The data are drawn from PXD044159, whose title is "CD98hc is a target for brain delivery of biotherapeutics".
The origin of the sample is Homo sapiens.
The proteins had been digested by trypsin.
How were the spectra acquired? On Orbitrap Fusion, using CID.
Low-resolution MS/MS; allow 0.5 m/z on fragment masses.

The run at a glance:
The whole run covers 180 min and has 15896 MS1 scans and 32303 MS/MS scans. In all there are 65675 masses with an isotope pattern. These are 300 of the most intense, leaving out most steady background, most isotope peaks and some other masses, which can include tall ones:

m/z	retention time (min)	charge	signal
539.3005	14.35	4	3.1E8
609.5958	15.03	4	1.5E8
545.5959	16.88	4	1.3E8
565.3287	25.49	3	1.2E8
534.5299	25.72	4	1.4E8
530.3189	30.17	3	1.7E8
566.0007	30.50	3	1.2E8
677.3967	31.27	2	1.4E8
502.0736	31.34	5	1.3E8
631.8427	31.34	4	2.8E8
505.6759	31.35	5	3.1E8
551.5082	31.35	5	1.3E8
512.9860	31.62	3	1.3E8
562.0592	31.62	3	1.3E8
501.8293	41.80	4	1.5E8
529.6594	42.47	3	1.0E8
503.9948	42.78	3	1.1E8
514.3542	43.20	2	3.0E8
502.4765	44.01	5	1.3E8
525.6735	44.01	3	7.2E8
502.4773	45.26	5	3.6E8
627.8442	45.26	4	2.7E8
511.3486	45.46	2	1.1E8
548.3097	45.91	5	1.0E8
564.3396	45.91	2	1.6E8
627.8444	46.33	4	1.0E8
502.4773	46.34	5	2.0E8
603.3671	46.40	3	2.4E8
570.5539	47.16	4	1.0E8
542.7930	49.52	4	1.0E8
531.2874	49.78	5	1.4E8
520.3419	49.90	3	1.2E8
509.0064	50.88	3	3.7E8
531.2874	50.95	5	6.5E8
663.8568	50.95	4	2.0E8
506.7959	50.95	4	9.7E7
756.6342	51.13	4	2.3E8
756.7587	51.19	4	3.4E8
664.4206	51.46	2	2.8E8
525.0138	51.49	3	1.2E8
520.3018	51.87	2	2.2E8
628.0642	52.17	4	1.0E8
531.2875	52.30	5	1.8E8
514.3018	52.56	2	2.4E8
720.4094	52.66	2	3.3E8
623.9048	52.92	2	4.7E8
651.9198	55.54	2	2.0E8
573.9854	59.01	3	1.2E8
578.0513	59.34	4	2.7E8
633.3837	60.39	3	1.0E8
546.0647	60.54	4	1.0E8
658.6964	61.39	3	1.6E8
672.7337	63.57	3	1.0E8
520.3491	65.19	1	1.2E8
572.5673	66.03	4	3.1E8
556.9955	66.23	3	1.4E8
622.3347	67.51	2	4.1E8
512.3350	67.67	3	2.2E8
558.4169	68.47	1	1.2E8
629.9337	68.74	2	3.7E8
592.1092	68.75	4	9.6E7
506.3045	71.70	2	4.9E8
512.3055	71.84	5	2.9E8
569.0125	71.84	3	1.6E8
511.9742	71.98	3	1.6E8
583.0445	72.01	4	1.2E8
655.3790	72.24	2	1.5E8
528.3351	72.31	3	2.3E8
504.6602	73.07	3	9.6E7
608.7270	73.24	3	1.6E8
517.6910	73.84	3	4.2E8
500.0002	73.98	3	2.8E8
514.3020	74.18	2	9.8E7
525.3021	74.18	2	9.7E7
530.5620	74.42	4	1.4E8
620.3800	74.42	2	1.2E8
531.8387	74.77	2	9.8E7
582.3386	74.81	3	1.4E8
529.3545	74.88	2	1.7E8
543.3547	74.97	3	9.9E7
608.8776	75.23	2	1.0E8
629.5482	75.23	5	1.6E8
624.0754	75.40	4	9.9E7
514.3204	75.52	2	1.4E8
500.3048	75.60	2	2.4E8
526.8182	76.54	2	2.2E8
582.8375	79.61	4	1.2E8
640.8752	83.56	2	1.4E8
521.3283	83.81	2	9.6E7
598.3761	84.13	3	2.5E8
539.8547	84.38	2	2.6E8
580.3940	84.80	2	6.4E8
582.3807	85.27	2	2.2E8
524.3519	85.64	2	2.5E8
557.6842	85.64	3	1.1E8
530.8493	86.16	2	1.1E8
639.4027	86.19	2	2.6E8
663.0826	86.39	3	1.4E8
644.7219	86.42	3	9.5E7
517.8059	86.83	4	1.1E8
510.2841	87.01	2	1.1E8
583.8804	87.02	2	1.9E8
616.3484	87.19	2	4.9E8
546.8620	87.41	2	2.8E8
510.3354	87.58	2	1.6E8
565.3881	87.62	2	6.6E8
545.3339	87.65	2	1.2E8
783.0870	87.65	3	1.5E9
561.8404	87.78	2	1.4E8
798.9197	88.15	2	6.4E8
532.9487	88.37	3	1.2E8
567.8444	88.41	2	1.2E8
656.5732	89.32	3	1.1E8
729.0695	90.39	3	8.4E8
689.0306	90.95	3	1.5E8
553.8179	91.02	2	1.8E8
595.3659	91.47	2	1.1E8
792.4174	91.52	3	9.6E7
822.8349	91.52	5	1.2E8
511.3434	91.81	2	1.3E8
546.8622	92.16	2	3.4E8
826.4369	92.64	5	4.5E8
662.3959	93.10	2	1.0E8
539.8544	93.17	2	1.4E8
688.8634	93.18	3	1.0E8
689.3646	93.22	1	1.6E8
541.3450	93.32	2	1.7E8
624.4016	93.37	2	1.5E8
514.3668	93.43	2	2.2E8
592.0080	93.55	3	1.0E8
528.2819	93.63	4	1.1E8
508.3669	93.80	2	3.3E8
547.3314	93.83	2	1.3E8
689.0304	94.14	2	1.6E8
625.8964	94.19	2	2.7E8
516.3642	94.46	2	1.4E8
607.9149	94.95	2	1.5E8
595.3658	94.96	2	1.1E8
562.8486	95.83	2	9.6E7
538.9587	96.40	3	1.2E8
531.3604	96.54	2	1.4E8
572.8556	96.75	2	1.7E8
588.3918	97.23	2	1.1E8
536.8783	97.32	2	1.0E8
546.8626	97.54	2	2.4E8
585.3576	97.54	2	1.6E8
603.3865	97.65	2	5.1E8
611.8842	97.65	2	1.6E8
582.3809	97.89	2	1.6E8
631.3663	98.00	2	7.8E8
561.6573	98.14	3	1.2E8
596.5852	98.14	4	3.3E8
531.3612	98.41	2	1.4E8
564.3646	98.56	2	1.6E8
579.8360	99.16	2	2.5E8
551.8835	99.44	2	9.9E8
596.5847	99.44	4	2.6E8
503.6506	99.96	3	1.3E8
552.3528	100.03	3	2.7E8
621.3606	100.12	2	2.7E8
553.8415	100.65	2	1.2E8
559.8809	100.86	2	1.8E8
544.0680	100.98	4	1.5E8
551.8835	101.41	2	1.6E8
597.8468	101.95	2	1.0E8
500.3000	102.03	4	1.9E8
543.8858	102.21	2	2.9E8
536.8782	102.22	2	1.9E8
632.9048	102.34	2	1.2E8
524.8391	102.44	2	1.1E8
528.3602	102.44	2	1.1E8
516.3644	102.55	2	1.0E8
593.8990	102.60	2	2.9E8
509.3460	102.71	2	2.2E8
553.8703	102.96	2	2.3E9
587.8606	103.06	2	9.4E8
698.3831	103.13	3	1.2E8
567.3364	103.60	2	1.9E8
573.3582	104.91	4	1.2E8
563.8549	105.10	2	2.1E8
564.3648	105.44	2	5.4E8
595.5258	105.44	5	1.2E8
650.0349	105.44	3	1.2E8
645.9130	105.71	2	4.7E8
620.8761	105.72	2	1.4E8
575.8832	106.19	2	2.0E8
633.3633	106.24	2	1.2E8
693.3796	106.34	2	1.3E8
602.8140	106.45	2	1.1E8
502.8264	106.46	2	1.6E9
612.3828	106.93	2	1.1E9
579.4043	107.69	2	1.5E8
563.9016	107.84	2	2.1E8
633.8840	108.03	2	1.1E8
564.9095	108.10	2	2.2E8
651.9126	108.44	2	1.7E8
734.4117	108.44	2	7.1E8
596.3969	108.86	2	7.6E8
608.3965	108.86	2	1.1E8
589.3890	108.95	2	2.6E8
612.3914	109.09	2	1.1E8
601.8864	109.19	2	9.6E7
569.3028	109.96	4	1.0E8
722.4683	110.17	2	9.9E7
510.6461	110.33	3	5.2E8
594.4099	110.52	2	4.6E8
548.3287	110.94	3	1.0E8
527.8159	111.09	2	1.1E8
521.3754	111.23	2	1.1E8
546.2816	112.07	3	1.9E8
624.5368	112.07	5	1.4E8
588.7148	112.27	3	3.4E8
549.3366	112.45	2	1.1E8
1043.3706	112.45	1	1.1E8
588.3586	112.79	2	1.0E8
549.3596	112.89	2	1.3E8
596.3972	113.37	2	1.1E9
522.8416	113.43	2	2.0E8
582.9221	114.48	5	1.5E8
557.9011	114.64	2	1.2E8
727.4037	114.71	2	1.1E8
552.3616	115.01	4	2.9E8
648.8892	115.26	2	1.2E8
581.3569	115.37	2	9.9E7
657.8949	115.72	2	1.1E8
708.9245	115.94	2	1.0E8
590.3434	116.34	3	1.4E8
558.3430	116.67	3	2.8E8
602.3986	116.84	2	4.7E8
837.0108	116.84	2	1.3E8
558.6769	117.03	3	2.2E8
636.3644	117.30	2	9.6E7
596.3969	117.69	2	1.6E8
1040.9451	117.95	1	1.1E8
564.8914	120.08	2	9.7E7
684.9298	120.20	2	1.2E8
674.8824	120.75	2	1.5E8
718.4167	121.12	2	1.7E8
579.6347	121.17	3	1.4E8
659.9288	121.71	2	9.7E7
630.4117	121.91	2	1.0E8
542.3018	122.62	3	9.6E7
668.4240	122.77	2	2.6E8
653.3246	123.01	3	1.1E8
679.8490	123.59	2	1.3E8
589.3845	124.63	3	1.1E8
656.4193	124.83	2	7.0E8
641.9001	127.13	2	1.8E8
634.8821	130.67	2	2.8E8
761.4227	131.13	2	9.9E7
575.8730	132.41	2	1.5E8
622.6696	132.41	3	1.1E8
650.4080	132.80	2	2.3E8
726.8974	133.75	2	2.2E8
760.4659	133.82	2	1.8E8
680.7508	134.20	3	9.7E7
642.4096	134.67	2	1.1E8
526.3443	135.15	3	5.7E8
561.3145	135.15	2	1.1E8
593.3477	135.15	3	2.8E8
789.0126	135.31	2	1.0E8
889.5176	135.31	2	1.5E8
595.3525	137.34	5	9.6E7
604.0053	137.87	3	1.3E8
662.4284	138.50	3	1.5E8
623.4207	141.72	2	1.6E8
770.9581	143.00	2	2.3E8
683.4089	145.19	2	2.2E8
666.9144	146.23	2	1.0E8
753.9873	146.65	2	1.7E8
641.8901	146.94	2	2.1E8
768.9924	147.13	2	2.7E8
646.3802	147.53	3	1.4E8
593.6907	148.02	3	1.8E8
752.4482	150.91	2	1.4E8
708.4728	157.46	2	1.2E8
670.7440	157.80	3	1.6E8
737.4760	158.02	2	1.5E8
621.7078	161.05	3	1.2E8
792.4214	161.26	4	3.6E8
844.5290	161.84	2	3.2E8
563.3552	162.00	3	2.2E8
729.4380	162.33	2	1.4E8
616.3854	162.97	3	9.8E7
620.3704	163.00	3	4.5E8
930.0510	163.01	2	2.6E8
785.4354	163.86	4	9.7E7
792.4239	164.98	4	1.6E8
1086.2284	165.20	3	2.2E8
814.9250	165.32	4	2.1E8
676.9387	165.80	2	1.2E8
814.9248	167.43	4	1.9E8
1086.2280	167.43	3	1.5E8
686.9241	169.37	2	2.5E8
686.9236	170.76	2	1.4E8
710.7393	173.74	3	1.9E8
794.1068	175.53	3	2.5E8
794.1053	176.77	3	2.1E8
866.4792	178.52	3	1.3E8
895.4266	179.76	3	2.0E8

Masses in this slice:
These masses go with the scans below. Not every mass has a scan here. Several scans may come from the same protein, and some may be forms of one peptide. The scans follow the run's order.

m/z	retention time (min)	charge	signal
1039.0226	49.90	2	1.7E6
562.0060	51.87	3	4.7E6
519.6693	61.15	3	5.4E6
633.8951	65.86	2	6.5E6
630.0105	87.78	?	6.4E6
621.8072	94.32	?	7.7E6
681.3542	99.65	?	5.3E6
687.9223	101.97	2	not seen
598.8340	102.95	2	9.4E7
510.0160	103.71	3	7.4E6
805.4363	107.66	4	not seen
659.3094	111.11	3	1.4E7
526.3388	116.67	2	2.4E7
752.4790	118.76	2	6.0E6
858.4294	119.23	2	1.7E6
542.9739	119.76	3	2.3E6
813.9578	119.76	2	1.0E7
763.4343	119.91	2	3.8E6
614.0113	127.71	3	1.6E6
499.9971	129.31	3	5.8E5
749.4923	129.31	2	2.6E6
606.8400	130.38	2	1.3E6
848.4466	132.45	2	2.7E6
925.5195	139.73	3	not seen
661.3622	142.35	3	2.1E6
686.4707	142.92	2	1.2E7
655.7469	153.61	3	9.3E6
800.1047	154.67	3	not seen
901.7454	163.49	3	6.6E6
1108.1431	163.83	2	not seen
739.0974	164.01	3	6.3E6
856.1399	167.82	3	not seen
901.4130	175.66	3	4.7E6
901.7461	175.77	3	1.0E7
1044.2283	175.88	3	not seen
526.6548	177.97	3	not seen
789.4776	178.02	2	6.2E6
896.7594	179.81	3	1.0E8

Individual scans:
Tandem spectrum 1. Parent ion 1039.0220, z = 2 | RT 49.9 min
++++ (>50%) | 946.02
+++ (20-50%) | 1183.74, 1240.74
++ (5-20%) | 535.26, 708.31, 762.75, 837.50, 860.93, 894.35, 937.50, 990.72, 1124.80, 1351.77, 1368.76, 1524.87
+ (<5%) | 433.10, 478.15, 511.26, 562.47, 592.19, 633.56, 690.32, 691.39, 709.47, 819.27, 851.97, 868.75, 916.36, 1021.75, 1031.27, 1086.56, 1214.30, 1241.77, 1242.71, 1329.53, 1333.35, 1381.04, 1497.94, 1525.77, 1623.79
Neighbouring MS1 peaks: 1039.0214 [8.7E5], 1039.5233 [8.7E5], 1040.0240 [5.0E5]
Identified fragments: no assignments
Peptide matches: not identified

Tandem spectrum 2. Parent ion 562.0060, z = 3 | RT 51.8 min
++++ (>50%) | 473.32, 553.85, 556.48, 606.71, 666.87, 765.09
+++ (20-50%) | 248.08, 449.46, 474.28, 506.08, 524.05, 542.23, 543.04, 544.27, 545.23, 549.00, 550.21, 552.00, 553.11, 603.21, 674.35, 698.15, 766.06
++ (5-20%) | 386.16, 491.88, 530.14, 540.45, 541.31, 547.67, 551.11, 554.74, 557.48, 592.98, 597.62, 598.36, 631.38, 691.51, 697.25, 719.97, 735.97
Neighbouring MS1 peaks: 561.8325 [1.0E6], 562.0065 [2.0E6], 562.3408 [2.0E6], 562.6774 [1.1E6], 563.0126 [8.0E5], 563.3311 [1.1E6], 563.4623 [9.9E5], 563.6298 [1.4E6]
Identified fragments: y2 (473.32), y4 (674.35), b1 (386.16), b5^2+ (449.46), b6^2+ (506.08), b8^2+ (606.71), b7-18^2+ (540.45), y2 isotope (474.28)
Peptide matches:
1. [TMT6plex]-RFHVQLSNPK[TMT6plex] - 90%

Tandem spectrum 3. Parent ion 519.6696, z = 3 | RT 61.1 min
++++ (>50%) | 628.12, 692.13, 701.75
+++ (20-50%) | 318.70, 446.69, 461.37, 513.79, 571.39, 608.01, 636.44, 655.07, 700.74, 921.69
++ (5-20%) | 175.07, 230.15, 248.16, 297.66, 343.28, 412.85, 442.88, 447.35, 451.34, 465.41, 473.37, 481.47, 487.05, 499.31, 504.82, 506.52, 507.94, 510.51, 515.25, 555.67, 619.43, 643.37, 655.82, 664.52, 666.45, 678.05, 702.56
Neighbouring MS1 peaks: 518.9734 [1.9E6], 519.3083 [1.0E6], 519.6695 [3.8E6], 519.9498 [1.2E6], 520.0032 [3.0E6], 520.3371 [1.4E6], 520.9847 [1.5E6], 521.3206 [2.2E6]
Identified fragments: y1 (175.07), y4 (515.25), y7^2+ (412.85), y8 (921.69), y8^2+ (461.37), y10^2+ (608.01), b1 (343.28), b3 (636.44), b3^2+ (318.70), b6^2+ (465.41), b8^2+ (571.39), b9^2+ (628.12), b10^2+ (692.13), p-18^3+ (513.79)
Peptide matches:
1. [TMT6plex]-LHRPPVIVLQR - 99%

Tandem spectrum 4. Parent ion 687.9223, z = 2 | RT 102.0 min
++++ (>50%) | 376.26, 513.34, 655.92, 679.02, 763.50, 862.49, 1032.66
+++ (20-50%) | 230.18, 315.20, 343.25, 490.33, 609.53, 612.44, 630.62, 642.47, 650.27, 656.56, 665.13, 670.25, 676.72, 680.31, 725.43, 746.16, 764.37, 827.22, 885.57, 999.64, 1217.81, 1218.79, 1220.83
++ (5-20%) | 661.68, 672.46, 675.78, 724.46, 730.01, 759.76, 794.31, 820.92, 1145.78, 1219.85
Identified fragments: y1 (376.26), y2 (513.34), y3 (612.44), y4 (725.43), y5 (885.57), y6 (1032.66), b1 (343.25), b2 (490.33), b3 (650.27), b4 (763.50), b5 (862.49), b6 (999.64), a1 (315.20), p-18^2+ (679.02), b4 isotope (764.37)
Peptide matches:
1. [TMT6plex]-IFC[Carbamidomethyl]LVHK[TMT6plex] - 99%

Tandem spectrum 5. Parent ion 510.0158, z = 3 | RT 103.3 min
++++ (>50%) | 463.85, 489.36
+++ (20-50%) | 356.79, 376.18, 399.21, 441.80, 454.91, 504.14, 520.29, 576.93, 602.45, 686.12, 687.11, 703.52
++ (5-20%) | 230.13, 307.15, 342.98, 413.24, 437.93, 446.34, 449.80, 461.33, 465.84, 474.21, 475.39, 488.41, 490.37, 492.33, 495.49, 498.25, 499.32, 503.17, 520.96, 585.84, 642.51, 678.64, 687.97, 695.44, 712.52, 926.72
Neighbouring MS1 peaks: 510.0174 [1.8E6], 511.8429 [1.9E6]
Identified fragments: y1 (376.18), y2 (489.36), y3 (602.45), y4 (703.52), y6^2+ (465.84), b4 (712.52), b4^2+ (356.79), b5^2+ (413.24), b6 (926.72), b6^2+ (463.85), b7^2+ (520.29), b8^2+ (576.93), b4-17 (695.44), b6-18^2+ (454.91), p-18^3+ (504.14), y2 isotope (490.37)
Peptide matches:
1. [TMT6plex]-RLVNITIIK[TMT6plex] - 99%

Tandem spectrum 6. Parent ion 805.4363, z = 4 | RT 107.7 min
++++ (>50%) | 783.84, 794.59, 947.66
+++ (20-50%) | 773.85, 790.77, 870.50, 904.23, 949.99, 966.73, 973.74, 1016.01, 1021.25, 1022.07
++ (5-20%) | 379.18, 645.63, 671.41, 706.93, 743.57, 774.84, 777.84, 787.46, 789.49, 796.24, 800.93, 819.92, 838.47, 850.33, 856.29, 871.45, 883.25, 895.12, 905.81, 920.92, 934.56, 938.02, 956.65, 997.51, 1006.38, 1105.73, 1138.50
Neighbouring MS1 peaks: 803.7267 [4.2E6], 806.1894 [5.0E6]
Identified fragments: y3 (379.18), y8 (870.50), y17^2+ (904.23), y24^3+ (850.33), y27^3+ (949.99), b5 (671.41), b12^2+ (706.93), b14^2+ (819.92), b17^2+ (956.65), b21^3+ (783.84), b26^3+ or b17-18^2+ (947.66), y8 isotope (871.45)
Peptide matches:
1. [TMT6plex]-AASIVLAAGWSRPETATPPSRPPPAEGFR - 99%

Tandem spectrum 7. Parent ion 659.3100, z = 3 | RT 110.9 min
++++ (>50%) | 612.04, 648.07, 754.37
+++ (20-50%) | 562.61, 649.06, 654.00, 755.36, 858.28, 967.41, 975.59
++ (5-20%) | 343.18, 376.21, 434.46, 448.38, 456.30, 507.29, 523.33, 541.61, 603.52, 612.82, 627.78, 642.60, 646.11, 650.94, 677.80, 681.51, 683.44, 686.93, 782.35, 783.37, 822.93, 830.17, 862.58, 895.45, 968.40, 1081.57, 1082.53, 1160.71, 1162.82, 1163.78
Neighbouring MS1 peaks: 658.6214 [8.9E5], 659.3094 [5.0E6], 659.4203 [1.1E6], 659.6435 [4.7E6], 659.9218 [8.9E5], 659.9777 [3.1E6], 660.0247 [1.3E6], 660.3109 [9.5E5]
Identified fragments: y6 (754.37), y8 (967.41), y9 (1081.57), y9^2+ (541.61), b4 (782.35), b5 (895.45), b7^2+ (562.61), b8^2+ (612.04), b12^2+ (858.28), y6 isotope (755.36), y8 isotope (968.40)
Peptide matches:
1. [TMT6plex]-MFC[Carbamidomethyl]NINNVC[Carbamidomethyl]NFASR - 80%
2. anything else - 20%

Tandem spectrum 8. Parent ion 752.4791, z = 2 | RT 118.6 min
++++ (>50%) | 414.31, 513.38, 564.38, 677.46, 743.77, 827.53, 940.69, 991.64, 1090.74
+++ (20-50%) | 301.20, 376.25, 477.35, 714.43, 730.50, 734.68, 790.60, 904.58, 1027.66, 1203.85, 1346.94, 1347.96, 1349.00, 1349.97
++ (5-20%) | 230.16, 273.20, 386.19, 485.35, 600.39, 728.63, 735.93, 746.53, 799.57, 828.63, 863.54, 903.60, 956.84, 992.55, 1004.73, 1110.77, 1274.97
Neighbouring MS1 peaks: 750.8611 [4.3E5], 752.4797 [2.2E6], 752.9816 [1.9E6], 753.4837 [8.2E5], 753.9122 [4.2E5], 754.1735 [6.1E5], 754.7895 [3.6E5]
Identified fragments: y1 (376.25), y2 (477.35), y3 (564.38), y4 (677.46), y5 (790.60), y6 (904.58), y7 (991.64), y8 (1090.74), y9 (1203.85), b1 (301.20), b2 (414.31), b3 (513.38), b4 (600.39), b5 (714.43), b6 (827.53), b7 (940.69), b8 (1027.66), b9-18 (1110.77), a1 (273.20), a2 (386.19), a3 (485.35), a6 (799.57), p-18^2+ (743.77), b6 isotope (828.63), y7 isotope (992.55)
Peptide matches:
1. [TMT6plex]-ALVSNLISTK[TMT6plex] - 99%

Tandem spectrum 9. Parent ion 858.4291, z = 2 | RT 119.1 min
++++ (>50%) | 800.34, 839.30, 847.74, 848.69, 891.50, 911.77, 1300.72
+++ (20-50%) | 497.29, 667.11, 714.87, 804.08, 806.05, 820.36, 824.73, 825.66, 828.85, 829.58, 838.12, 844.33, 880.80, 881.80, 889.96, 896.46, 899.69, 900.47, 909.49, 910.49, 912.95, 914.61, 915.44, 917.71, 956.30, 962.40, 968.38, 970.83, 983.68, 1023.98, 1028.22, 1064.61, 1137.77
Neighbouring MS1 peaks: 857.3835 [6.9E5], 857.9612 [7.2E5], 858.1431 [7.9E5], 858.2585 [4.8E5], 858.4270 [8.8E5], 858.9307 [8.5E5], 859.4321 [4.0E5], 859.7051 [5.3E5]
Identified fragments: y7 (820.36), y8 (891.50), y10 (1137.77), y11 (1300.72), b4 (825.66), b5 (896.46), b6 (983.68)
Peptide matches:
1. [TMT6plex]-WYFVASVGQC[Carbamidomethyl]NR - 90%

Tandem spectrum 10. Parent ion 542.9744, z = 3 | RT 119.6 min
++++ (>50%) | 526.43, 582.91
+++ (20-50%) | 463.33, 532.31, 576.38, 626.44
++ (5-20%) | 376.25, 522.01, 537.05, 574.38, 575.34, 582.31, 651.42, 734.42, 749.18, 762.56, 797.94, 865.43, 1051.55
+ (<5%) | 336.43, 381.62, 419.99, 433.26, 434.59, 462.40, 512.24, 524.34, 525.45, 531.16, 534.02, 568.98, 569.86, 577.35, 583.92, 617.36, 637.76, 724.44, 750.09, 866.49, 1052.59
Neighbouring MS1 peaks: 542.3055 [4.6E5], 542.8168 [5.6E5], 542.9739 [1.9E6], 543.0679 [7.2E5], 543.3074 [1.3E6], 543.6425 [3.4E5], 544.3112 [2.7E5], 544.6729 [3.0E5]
Identified fragments: y1 (376.25), y2 (463.33), y3 (576.38), y4 (762.56), b4 (734.42), b5 (865.43), b5^2+ (433.26), b6 (1051.55), b6^2+ (526.43), b7^2+ (582.91), b8^2+ (626.44), b8-18^2+ (617.36), p-18^3+ (537.05), y3 isotope (577.35), b5 isotope (866.49), b6 isotope (1052.59)
Peptide matches:
1. [TMT6plex]-TFQQMWISK[TMT6plex] - 99%

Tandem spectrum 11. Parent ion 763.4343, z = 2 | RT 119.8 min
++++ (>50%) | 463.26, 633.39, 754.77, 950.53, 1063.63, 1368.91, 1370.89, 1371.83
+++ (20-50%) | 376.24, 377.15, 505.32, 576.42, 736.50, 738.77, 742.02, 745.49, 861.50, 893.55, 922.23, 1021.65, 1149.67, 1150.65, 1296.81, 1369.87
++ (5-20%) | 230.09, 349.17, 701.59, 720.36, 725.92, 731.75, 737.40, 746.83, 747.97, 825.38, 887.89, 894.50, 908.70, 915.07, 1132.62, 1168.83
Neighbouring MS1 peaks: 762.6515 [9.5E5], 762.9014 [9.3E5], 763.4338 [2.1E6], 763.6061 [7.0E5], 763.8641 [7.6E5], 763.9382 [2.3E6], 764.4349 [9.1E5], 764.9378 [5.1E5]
Relative to scan 10, the neutral mass is about 101.05 Da lighter. Shared peaks include that scan's y1, y2 and y3. Shifted by that mass: scan 10's b4 to 633.39 (b3 here), b6 to 950.53 (b5 here).
Identified fragments: y1 (376.24), y2 (463.26), y3 (576.42), y5 (893.55), y6 (1021.65), y7 (1149.67), b1 (377.15), b2 (505.32), b3 (633.39), b5 (950.53), b6 (1063.63), y4-17 (745.49), a1 (349.17), b7-18 or y7-17 (1132.62), p-18^2+ (754.77), y5 isotope (894.50)
Peptide matches:
1. [TMT6plex]-FQQMWISK[TMT6plex] - 99%

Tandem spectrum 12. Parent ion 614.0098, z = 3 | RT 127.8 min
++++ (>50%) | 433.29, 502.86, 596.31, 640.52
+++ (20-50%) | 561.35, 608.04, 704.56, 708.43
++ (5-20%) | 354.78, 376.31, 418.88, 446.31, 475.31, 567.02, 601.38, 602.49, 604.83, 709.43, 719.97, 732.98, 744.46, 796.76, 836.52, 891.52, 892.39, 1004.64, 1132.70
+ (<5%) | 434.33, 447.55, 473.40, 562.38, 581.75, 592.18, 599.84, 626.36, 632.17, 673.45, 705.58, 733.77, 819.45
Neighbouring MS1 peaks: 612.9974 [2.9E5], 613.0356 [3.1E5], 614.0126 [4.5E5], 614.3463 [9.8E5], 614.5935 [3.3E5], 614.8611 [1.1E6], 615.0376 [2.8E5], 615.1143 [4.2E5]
Identified fragments: y1 (376.31), y2 (433.29), y3 (561.35), y4 (708.43), y4^2+ (354.78), y5 (836.52), y5^2+ (418.88), y6^2+ (475.31), b4 (673.45), b5 (744.46), b6 (891.52), b6^2+ (446.31), b7 (1004.64), b7^2+ (502.86), b8 (1132.70), b8^2+ (567.02), b9^2+ (640.52), b10^2+ (704.56), b11^2+ (732.98), y5-17 (819.45), p-18^3+ (608.04), y2 isotope (434.33), y3 isotope (562.38), y4 isotope (709.43), b6 isotope (892.39)
Peptide matches:
1. [TMT6plex]-MPSQAFLQFQGK[TMT6plex] - 99%

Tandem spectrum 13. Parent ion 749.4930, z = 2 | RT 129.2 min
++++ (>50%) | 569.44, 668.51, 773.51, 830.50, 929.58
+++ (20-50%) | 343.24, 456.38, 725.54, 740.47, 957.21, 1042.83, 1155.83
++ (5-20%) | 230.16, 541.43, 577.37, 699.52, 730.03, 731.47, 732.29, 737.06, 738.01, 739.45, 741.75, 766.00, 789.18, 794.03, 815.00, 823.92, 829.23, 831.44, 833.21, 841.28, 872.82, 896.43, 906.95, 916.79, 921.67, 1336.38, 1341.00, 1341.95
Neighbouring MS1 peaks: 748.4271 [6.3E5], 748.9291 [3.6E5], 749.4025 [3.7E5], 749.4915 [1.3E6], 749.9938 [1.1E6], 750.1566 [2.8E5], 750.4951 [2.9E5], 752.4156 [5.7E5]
Identified fragments: y4 (577.37), y6 (773.51), y7 (830.50), y8 (929.58), y9 (1042.83), y10 (1155.83), b1 (343.24), b2 (456.38), b3 (569.44), b4 (668.51), b5 (725.54), b7 (921.67), a3 (541.43), p-18^2+ (740.47), y7 isotope (831.44)
Peptide matches:
1. [TMT6plex]-ILLVGPVGSGK[TMT6plex] - 99%

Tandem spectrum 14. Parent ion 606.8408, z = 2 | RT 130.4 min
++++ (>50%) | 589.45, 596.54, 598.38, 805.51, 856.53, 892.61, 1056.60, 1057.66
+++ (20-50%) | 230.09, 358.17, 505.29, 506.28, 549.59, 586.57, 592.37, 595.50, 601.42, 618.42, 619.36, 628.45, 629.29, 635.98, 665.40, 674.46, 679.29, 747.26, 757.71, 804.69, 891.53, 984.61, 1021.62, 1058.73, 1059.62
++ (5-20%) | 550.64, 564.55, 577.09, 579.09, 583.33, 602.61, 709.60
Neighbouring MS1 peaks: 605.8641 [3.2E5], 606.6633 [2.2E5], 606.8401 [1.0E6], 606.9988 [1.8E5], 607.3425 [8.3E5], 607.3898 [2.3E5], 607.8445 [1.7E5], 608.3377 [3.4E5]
Identified fragments: y4 (595.50), b1 (358.17), b2 (505.29), b3 (618.42), b4 (804.69), b5 (891.53), b3-17 (601.42), b3-17 isotope (602.61)
Peptide matches:
1. [TMT6plex]-QFLWSFR - 99%

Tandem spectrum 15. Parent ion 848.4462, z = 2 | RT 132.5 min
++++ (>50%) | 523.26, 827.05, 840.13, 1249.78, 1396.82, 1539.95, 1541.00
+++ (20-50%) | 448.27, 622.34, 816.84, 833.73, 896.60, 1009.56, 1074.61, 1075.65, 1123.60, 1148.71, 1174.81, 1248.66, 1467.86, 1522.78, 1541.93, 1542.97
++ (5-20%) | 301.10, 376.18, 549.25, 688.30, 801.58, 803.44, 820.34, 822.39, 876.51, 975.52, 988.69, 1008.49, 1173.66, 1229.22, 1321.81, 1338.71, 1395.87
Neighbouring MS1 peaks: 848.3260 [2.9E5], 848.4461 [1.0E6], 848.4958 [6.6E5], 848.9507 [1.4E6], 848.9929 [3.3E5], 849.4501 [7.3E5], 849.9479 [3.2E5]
Identified fragments: y6 (688.30), y7 (801.58), y10 (1248.66), y11 (1395.87), b1 (301.10), b2 (448.27), b3 (549.25), b6 (1008.49)
Peptide matches:
1. [TMT6plex]-AFTC[Carbamidomethyl]WINSQLAR - 90%

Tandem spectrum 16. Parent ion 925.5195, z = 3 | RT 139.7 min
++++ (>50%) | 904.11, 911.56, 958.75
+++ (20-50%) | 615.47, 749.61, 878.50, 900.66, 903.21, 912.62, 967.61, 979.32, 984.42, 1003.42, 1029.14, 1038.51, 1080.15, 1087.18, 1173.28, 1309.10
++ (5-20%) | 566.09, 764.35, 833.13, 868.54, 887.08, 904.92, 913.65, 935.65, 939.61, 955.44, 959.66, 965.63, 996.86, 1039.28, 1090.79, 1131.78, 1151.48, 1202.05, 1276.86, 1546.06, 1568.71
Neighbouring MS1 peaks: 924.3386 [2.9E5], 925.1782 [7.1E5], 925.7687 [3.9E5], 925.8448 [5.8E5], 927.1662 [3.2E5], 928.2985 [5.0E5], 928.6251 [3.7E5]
Identified fragments: no assignments
Peptide matches: no peptide assigned

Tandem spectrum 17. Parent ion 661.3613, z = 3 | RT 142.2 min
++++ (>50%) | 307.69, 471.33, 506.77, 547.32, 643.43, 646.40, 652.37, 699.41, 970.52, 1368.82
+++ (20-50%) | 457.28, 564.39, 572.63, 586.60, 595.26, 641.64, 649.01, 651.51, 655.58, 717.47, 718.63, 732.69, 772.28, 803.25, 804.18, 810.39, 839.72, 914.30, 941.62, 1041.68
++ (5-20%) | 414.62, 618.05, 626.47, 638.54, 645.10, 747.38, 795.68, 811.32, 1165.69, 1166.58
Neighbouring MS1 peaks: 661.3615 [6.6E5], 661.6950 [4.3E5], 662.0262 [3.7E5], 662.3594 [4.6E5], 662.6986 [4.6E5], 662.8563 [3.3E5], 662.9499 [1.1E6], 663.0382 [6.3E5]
Identified fragments: y7 (810.39), y8 (970.52), y9 (1041.68), y12 (1368.82), b3^2+ (307.69), b6 (941.62), b7^2+ (506.77), b10^2+ (717.47), y6-17 (646.40), b9-18^2+ (651.51), a3 (586.60), a2 or b6^2+ (471.33), p-18^3+ (655.58)
Peptide matches:
1. [TMT6plex]-RLDTLLAC[Carbamidomethyl]FNLSSSR - 90%

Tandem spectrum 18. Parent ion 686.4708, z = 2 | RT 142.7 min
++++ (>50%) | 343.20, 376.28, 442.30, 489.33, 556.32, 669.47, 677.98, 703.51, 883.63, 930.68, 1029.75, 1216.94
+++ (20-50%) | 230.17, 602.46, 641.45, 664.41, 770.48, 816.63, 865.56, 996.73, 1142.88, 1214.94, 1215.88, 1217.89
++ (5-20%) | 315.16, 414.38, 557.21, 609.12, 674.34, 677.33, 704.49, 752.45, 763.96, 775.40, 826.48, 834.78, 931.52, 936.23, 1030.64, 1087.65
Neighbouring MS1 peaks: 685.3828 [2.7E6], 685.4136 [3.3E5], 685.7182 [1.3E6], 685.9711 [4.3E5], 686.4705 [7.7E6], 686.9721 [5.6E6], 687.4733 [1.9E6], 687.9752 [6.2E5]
Relative to scan 5, this peptide measures about 156.10 Da lighter. The peaks in common include scan 5's y1, y2, y3 and y4. Shifted by that mass: scan 5's b4 to 556.32 (b3 here), b6 to 770.48 (b5 here).
Identified fragments: y1 (376.28), y2 (489.33), y3 (602.46), y4 (703.51), y5 (816.63), y6 (930.68), y7 (1029.75), b1 (343.20), b2 (442.30), b3 (556.32), b4 (669.47), b5 (770.48), b6 (883.63), b7 (996.73), b5-18 (752.45), b6-18 (865.56), a1 (315.16), a2 (414.38), a4 (641.45), p-18^2+ (677.33), b3 isotope (557.21), y4 isotope (704.49), y6 isotope (931.52), y7 isotope (1030.64)
Peptide matches:
1. [TMT6plex]-LVNITIIK[TMT6plex] - 90%
2. [TMT6plex]-IVNITILK[TMT6plex] - 10%
These differ only by I and L, which have the same mass.

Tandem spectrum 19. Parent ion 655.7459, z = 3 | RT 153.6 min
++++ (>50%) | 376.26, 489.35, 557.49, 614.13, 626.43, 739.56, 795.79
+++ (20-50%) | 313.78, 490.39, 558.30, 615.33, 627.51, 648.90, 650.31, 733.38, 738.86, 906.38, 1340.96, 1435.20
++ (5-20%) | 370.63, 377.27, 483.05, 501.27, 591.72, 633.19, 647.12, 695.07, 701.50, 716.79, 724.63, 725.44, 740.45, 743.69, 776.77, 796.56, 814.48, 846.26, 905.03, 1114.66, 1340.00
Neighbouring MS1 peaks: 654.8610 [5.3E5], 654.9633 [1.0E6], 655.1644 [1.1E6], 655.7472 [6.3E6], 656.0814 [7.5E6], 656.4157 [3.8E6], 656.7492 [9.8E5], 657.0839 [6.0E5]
Identified fragments: y1 (376.26), y2 (489.35), y3 (626.43), y3^2+ (313.78), y4 (739.56), y9^2+ (633.19), y11^2+ (733.38), b3 (501.27), b5 (701.50), b6 (814.48), b9^2+ (557.49), b10^2+ (614.13), b12^2+ (738.86), b13^2+ (795.79), y1 isotope (377.27), y2 isotope (490.39), y3 isotope (627.51), y4 isotope (740.45)
Peptide matches:
1. [TMT6plex]-TAVISIGNQLLHLK[TMT6plex] - 99%

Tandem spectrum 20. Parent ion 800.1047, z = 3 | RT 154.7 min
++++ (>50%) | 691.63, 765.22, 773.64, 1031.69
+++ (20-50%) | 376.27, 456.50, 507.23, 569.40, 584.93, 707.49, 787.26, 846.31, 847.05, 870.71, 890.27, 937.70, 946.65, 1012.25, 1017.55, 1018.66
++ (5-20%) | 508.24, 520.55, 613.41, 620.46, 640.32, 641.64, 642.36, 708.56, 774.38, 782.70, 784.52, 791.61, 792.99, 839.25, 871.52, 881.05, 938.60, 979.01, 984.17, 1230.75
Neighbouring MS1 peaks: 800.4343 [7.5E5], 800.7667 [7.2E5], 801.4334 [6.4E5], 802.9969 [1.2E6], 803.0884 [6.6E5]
Identified fragments: y1 (376.27), y2 (507.23), y3 (620.46), y4 (707.49), y5 (870.71), y6 (1017.55), y9 (1230.75), b8^2+ (584.93), b9^2+ (613.41), b10^2+ (641.64), b11^2+ (691.63), b12^2+ (765.22), b13^2+ (846.31), b14^2+ (890.27), b15^2+ (946.65), b16^2+ (1012.25), b14-18^2+ (881.05), b15-18^2+ (937.70), y2 isotope (508.24), y4 isotope (708.56), y5 isotope (871.52), y6 isotope (1018.66)
Peptide matches:
1. [TMT6plex]-GLPHMFQQGGVFYSIMK[TMT6plex] - 90%

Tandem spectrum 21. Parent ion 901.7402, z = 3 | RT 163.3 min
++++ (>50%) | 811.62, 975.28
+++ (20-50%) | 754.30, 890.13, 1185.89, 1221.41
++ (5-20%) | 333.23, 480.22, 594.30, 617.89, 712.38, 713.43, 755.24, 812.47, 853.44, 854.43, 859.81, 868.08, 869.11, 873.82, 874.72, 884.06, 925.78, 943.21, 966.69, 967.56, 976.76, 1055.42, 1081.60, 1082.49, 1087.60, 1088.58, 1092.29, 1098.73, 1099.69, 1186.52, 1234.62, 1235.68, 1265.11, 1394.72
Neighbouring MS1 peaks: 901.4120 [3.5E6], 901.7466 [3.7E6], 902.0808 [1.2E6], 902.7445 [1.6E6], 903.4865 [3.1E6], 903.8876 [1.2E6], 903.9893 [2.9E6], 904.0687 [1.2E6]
Identified fragments: y3 (333.23), y4 (480.22), y5 (594.30), y6 (754.30), y7 (853.44), y9 (1082.49), y14^2+ (874.72), b4 (712.38), b7 (1087.60), b8 (1234.62), b8^2+ (617.89), b9 (1394.72), b11^2+ (811.62), b12^2+ (869.11), b13^2+ (925.78), b14^2+ (975.28), b15^2+ (1055.42), b17^2+ (1185.89), b18^2+ (1221.41), b19^2+ (1265.11), b12-18^2+ (859.81), b14-18^2+ (966.69), b4 isotope (713.43), y6 isotope (755.24), y7 isotope (854.43), b7 isotope (1088.58), b8 isotope (1235.68)
Peptide matches:
1. [TMT6plex]-FSTM[Oxidation]PFMFC[Carbamidomethyl]NIN[Deamidated]NVC[Carbamidomethyl]NFASR - 55%
2. [TMT6plex]-FSTM[Oxidation]PFMFC[Carbamidomethyl]N[Deamidated]INNVC[Carbamidomethyl]NFASR - 35%
These differ only in where the modification sits.

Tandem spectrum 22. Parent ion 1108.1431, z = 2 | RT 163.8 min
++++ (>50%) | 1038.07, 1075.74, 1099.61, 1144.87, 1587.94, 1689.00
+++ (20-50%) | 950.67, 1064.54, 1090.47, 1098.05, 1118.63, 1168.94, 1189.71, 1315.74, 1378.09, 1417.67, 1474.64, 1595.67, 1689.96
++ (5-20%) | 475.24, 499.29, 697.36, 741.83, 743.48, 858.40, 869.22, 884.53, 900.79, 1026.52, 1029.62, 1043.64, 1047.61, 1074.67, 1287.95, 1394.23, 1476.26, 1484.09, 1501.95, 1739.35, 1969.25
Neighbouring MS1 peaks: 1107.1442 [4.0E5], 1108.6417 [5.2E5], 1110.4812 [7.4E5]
Identified fragments: y8 (900.79), y9 (1047.61), y10 (1118.63), y11 (1189.71), y13 (1417.67), y14 (1474.64), y15 (1587.94), y16 (1689.00), b8 (1026.52), b10 (1168.94), b11 (1315.74), b13 (1501.95), y6-17 (697.36), y9-18 (1029.62), a3 (499.29), a7 (884.53), p-18^2+ (1099.61), y16 isotope (1689.96)
Peptide matches:
1. [TMT6plex]-ALITLGNNAAFSVNQAIIR - 99%

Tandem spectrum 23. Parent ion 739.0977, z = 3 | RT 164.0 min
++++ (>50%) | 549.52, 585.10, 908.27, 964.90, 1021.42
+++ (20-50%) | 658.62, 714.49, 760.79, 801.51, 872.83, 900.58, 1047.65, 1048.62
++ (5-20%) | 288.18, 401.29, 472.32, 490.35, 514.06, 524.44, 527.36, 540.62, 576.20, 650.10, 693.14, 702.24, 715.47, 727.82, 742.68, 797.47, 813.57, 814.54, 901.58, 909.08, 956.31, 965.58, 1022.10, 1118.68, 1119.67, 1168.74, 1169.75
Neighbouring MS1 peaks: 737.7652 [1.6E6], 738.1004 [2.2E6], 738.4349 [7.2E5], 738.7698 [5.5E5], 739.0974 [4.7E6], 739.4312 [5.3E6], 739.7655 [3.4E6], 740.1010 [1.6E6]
The same neutral mass as scan 22, at another charge and at about the same time. The peaks in common include that scan's b10, y8, y9 and y10.
Identified fragments: y2 (288.18), y3 (401.29), y4 (472.32), y6 (714.49), y7 (813.57), y8 (900.58), y9 (1047.65), y9^2+ (524.44), y10 (1118.68), b3 (527.36), b8^2+ (514.06), b9^2+ (549.52), b10 (1168.74), b10^2+ (585.10), b11^2+ (658.62), b12^2+ (702.24), b15^2+ (872.83), b16^2+ (908.27), b17^2+ (964.90), b18^2+ (1021.42), b9-18^2+ (540.62), b12-18^2+ (693.14), b13-18^2+ (742.68), b17-17^2+ (956.31), y6 isotope (715.47), y7 isotope (814.54), y9 isotope (1048.62), y10 isotope (1119.67), b10 isotope (1169.75)
Peptide matches:
1. [TMT6plex]-ALITLGNNAAFSVNQAIIR - 99%

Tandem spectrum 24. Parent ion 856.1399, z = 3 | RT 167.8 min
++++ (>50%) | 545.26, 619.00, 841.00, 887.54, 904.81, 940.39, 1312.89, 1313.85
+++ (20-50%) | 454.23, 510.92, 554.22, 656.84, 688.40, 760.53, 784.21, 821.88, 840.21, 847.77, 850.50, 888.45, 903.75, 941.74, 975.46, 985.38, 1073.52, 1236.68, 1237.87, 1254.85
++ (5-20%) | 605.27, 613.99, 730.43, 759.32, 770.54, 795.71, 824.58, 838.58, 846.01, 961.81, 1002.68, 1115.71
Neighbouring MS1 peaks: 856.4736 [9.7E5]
Identified fragments: y6 (688.40), y7 (759.32), y8 (887.54), y12 (1312.89), y12^2+ (656.84), y13^2+ (730.43), b4 (770.54), b5^2+ (454.23), b6^2+ (510.92), b8 (1254.85), b11^2+ (784.21), b13^2+ (904.81), b14^2+ (940.39), b17^2+ (1073.52), b6-18 (1002.68), b8-18 (1236.68), p-18^3+ (850.50), y8 isotope (888.45), b8-18 isotope (1237.87), y12 isotope (1313.85)
Peptide matches:
1. [TMT6plex]-ITYYHLSFPTNIQAPAVVFR - 99%

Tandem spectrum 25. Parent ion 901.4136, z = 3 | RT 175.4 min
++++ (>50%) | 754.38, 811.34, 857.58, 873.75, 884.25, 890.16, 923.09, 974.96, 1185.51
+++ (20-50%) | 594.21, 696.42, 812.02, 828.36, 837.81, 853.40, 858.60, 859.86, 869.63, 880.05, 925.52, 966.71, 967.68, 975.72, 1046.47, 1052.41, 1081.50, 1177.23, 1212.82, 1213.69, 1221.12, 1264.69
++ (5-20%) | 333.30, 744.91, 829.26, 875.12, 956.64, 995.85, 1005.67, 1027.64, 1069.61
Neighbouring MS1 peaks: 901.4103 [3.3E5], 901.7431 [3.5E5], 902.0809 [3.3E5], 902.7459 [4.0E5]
Identified fragments: y3 (333.30), y5 (594.21), y6 (754.38), y7 (853.40), y9 (1081.50), y14^2+ (873.75), y16^2+ (995.85), b6 (956.64), b11^2+ (811.34), b13^2+ (925.52), b14^2+ (974.96), b17^2+ (1185.51), b18^2+ (1221.12), b19^2+ (1264.69), y17^2+ or b7-18 (1069.61)
Peptide matches:
1. [TMT6plex]-FSTM[Oxidation]PFMFC[Carbamidomethyl]NINNVC[Carbamidomethyl]NFASR - 50%
2. [TMT6plex]-FSTMPFM[Oxidation]FC[Carbamidomethyl]NINNVC[Carbamidomethyl]NFASR - 40%
These differ only in where the modification sits.

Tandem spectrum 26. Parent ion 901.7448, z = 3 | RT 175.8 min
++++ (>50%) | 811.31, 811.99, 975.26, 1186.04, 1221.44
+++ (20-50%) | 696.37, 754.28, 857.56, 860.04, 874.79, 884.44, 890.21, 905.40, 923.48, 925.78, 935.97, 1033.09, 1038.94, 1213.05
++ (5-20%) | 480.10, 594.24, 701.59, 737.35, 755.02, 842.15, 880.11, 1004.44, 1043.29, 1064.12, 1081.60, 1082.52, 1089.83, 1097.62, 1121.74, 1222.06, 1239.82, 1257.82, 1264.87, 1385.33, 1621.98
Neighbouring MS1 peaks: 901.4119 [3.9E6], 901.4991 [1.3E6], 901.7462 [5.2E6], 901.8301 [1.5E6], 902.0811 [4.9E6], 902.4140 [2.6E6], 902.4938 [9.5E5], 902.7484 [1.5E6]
Identified fragments: y4 (480.10), y5 (594.24), y6 (754.28), y16^2+ (1004.44), b4 (696.37), b10^2+ (755.02), b11 (1621.98), b11^2+ (811.31), b13^2+ (925.78), b14^2+ (975.26), b17^2+ (1186.04), b18^2+ (1221.44), b19^2+ (1264.87), y6-17 (737.35)
Peptide matches:
1. [TMT6plex]-FSTMPFM[Oxidation]FC[Carbamidomethyl]NINN[Deamidated]VC[Carbamidomethyl]NFASR - 35%
2. [TMT6plex]-FSTMPFM[Oxidation]FC[Carbamidomethyl]NIN[Deamidated]NVC[Carbamidomethyl]NFASR - 30%
3. [TMT6plex]-FSTMPFM[Oxidation]FC[Carbamidomethyl]N[Deamidated]INNVC[Carbamidomethyl]NFASR - 10%
4. [TMT6plex]-FSTMPFM[Oxidation]FC[Carbamidomethyl]NINNVC[Carbamidomethyl]NFASR as its M+1 isotope - 10%
5. anything else - 15%
The extra dalton could be deamidation or an isotope peak.

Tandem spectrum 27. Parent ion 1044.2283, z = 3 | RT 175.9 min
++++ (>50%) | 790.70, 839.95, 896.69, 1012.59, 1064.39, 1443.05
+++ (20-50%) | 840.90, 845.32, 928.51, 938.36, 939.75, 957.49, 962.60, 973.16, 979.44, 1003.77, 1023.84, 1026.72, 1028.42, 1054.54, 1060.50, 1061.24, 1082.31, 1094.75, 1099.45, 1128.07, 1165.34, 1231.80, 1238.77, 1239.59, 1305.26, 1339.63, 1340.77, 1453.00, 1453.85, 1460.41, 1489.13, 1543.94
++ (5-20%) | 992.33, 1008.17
Identified fragments: y10 (1238.77), y11 (1339.63), y12 (1453.00), y14^2+ (845.32), b7 (957.49), b8 (1054.54), b11 (1443.05), b12^2+ (790.70), b13^2+ (839.95), b14^2+ (896.69), b21^2+ (1305.26), b7-18 (939.75), a8 (1026.72), y10 isotope (1239.59), y11 isotope (1340.77), y12 isotope (1453.85)
Peptide matches:
1. [TMT6plex]-SQQAVLTPQFLHVITSNNLQC[Carbamidomethyl]FTVR - 90%

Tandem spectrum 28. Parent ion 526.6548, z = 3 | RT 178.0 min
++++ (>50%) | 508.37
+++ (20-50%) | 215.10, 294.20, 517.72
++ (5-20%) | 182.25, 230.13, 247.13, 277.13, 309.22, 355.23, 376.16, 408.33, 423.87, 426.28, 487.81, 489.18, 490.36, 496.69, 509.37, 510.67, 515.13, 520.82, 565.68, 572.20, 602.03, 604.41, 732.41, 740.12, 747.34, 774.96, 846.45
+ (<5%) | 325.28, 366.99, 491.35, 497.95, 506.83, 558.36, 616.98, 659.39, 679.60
Identified fragments: y1 (376.16), y2 (489.18), y3 (604.41), y4 (732.41), y7^2+ (508.37), b4 (747.34), b5 (846.45), b5^2+ (423.87), b6^2+ (487.81), p-18^3+ (520.82)
Peptide matches:
1. [TMT6plex]-FWLAVQDLK[TMT6plex] - 98%

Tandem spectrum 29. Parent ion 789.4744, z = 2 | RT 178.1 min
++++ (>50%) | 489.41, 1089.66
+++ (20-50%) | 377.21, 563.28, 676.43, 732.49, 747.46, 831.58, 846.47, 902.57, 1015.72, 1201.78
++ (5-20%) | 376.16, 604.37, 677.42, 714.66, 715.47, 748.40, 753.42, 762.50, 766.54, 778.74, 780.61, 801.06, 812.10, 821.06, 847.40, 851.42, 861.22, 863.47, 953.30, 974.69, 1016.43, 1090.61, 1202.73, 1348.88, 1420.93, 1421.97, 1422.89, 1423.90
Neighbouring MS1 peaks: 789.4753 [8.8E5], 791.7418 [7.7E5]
The same neutral mass as scan 28, at another charge and at about the same time. Recurring here: scan 28's b4, b5, y1, y2, y3 and y4.
Identified fragments: y1 (376.16), y2 (489.41), y3 (604.37), y4 (732.49), y5 (831.58), y6 (902.57), y7 (1015.72), y8 (1201.78), b1 (377.21), b2 (563.28), b3 (676.43), b4 (747.46), b5 (846.47), b6 (974.69), b7 (1089.66), b8 (1202.73), y4-18 (714.66), y4-17 (715.47), p-18^2+ (780.61), b3 isotope (677.42), b4 isotope (748.40), b5 isotope (847.40), b7 isotope (1090.61)
Peptide matches:
1. [TMT6plex]-FWLAVQDLK[TMT6plex] - 99%

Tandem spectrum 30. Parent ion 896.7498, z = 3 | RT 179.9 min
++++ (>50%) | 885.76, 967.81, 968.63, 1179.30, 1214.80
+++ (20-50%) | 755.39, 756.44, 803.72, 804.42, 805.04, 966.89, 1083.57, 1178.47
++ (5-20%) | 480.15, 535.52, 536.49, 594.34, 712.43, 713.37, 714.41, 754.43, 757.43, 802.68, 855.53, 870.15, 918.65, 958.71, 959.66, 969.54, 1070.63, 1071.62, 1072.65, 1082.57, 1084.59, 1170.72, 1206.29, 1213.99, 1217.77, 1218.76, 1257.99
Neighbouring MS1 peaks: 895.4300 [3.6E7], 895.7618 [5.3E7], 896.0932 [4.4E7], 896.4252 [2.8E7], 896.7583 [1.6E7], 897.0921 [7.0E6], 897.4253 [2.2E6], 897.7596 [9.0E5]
Identified fragments: y4 (480.15), y5 (594.34), y6 (754.43), b7 (1071.62), b11^2+ (803.72), b14^2+ (966.89), b7 isotope (1072.65)
Peptide matches:
1. [TMT6plex]-FSTMPFMFC[Carbamidomethyl]NINNVC[Carbamidomethyl]NFASR as its M+2 isotope - 75%
2. anything else - 25%

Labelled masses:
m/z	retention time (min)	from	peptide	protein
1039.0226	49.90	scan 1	unknown	-
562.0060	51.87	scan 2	[TMT6plex]-RFHVQLSNPK[TMT6plex]	ITGB4
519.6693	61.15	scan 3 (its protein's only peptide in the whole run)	[TMT6plex]-LHRPPVIVLQR	HTRA1 (rests on one peptide)
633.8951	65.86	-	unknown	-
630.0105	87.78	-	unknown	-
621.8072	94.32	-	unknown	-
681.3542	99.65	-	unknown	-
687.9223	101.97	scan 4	[TMT6plex]-IFC[Carbamidomethyl]LVHK[TMT6plex]	RRAGA (or a close relative)
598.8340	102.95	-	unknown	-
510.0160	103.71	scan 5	[TMT6plex]-RLVNITIIK[TMT6plex]	ITGB4
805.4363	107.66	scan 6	[TMT6plex]-AASIVLAAGWSRPETATPPSRPPPAEGFR	NUDT19
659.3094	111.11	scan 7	[TMT6plex]-MFC[Carbamidomethyl]NINNVC[Carbamidomethyl]NFASR (uncertain)	COL4A5, if the peptide is right
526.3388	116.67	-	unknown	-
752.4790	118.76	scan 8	[TMT6plex]-ALVSNLISTK[TMT6plex]	SYNE2
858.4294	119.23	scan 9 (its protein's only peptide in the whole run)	[TMT6plex]-WYFVASVGQC[Carbamidomethyl]NR	PAPLN (rests on one peptide)
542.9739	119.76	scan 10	[TMT6plex]-TFQQMWISK[TMT6plex]	ACTG1 (or a close relative)
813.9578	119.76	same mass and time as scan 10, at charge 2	[TMT6plex]-TFQQMWISK[TMT6plex]	ACTG1 (or a close relative)
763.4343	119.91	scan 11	[TMT6plex]-FQQMWISK[TMT6plex]	ACTG1 (or a close relative)
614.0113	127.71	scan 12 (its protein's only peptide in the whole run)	[TMT6plex]-MPSQAFLQFQGK[TMT6plex]	RALGAPA1 (rests on one peptide)
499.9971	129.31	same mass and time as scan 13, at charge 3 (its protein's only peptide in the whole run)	[TMT6plex]-ILLVGPVGSGK[TMT6plex]	IFI44L (rests on one peptide)
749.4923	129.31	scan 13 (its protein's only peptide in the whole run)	[TMT6plex]-ILLVGPVGSGK[TMT6plex]	IFI44L (rests on one peptide)
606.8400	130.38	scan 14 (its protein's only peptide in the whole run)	[TMT6plex]-QFLWSFR	CYTH1 (or a close relative) (rests on one peptide)
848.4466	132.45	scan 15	[TMT6plex]-AFTC[Carbamidomethyl]WINSQLAR	SYNE2
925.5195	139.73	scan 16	unknown	-
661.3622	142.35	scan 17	[TMT6plex]-RLDTLLAC[Carbamidomethyl]FNLSSSR	FAM120B
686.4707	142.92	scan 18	[TMT6plex]-LVNITIIK[TMT6plex]	ITGB4 (or a close relative)
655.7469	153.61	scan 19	[TMT6plex]-TAVISIGNQLLHLK[TMT6plex]	SYNE2
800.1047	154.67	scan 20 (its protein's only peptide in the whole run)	[TMT6plex]-GLPHMFQQGGVFYSIMK[TMT6plex]	VCPIP1 (rests on one peptide)
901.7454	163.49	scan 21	[TMT6plex]-FSTM[Oxidation]PFMFC[Carbamidomethyl]NIN[Deamidated]NVC[Carbamidomethyl]NFASR (site uncertain)	COL4A5
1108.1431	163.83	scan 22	[TMT6plex]-ALITLGNNAAFSVNQAIIR	ARMC10
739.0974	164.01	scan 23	[TMT6plex]-ALITLGNNAAFSVNQAIIR	ARMC10
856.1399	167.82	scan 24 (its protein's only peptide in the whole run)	[TMT6plex]-ITYYHLSFPTNIQAPAVVFR	FBLN1 (rests on one peptide)
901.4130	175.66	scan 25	[TMT6plex]-FSTM[Oxidation]PFMFC[Carbamidomethyl]NINNVC[Carbamidomethyl]NFASR (site uncertain)	COL4A5
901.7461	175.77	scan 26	[TMT6plex]-FSTMPFM[Oxidation]FC[Carbamidomethyl]NINN[Deamidated]VC[Carbamidomethyl]NFASR (uncertain)	COL4A5
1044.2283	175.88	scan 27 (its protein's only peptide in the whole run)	[TMT6plex]-SQQAVLTPQFLHVITSNNLQC[Carbamidomethyl]FTVR	HPS3 (rests on one peptide)
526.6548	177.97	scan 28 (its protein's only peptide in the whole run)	[TMT6plex]-FWLAVQDLK[TMT6plex]	RGS6 (rests on one peptide)
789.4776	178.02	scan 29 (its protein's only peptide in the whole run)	[TMT6plex]-FWLAVQDLK[TMT6plex]	RGS6 (rests on one peptide)
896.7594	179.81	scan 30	[TMT6plex]-FSTMPFMFC[Carbamidomethyl]NINNVC[Carbamidomethyl]NFASR as its M+2 isotope (uncertain)	COL4A5, if the peptide is right

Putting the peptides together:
- Scans 2, 5 and 18: 3 peptides of Integrin beta-4 (ITGB4, P16144). These scans cover residues 977-985 and 1078-1087 of its 1822 residues. 1 of the peptides could also come from a close relative.
- Scans 8, 15 and 19: 3 peptides of Nesprin-2 (SYNE2, Q8WXH0). These scans cover residues 36-47, 3405-3414 and 5006-5019 of its 6885 residues.
- Scans 10 and 11: 2 peptides of Actin, cytoplasmic 2 (ACTG1, P63261). These scans cover residues 351-359 of its 375 residues. Each could also come from a close relative.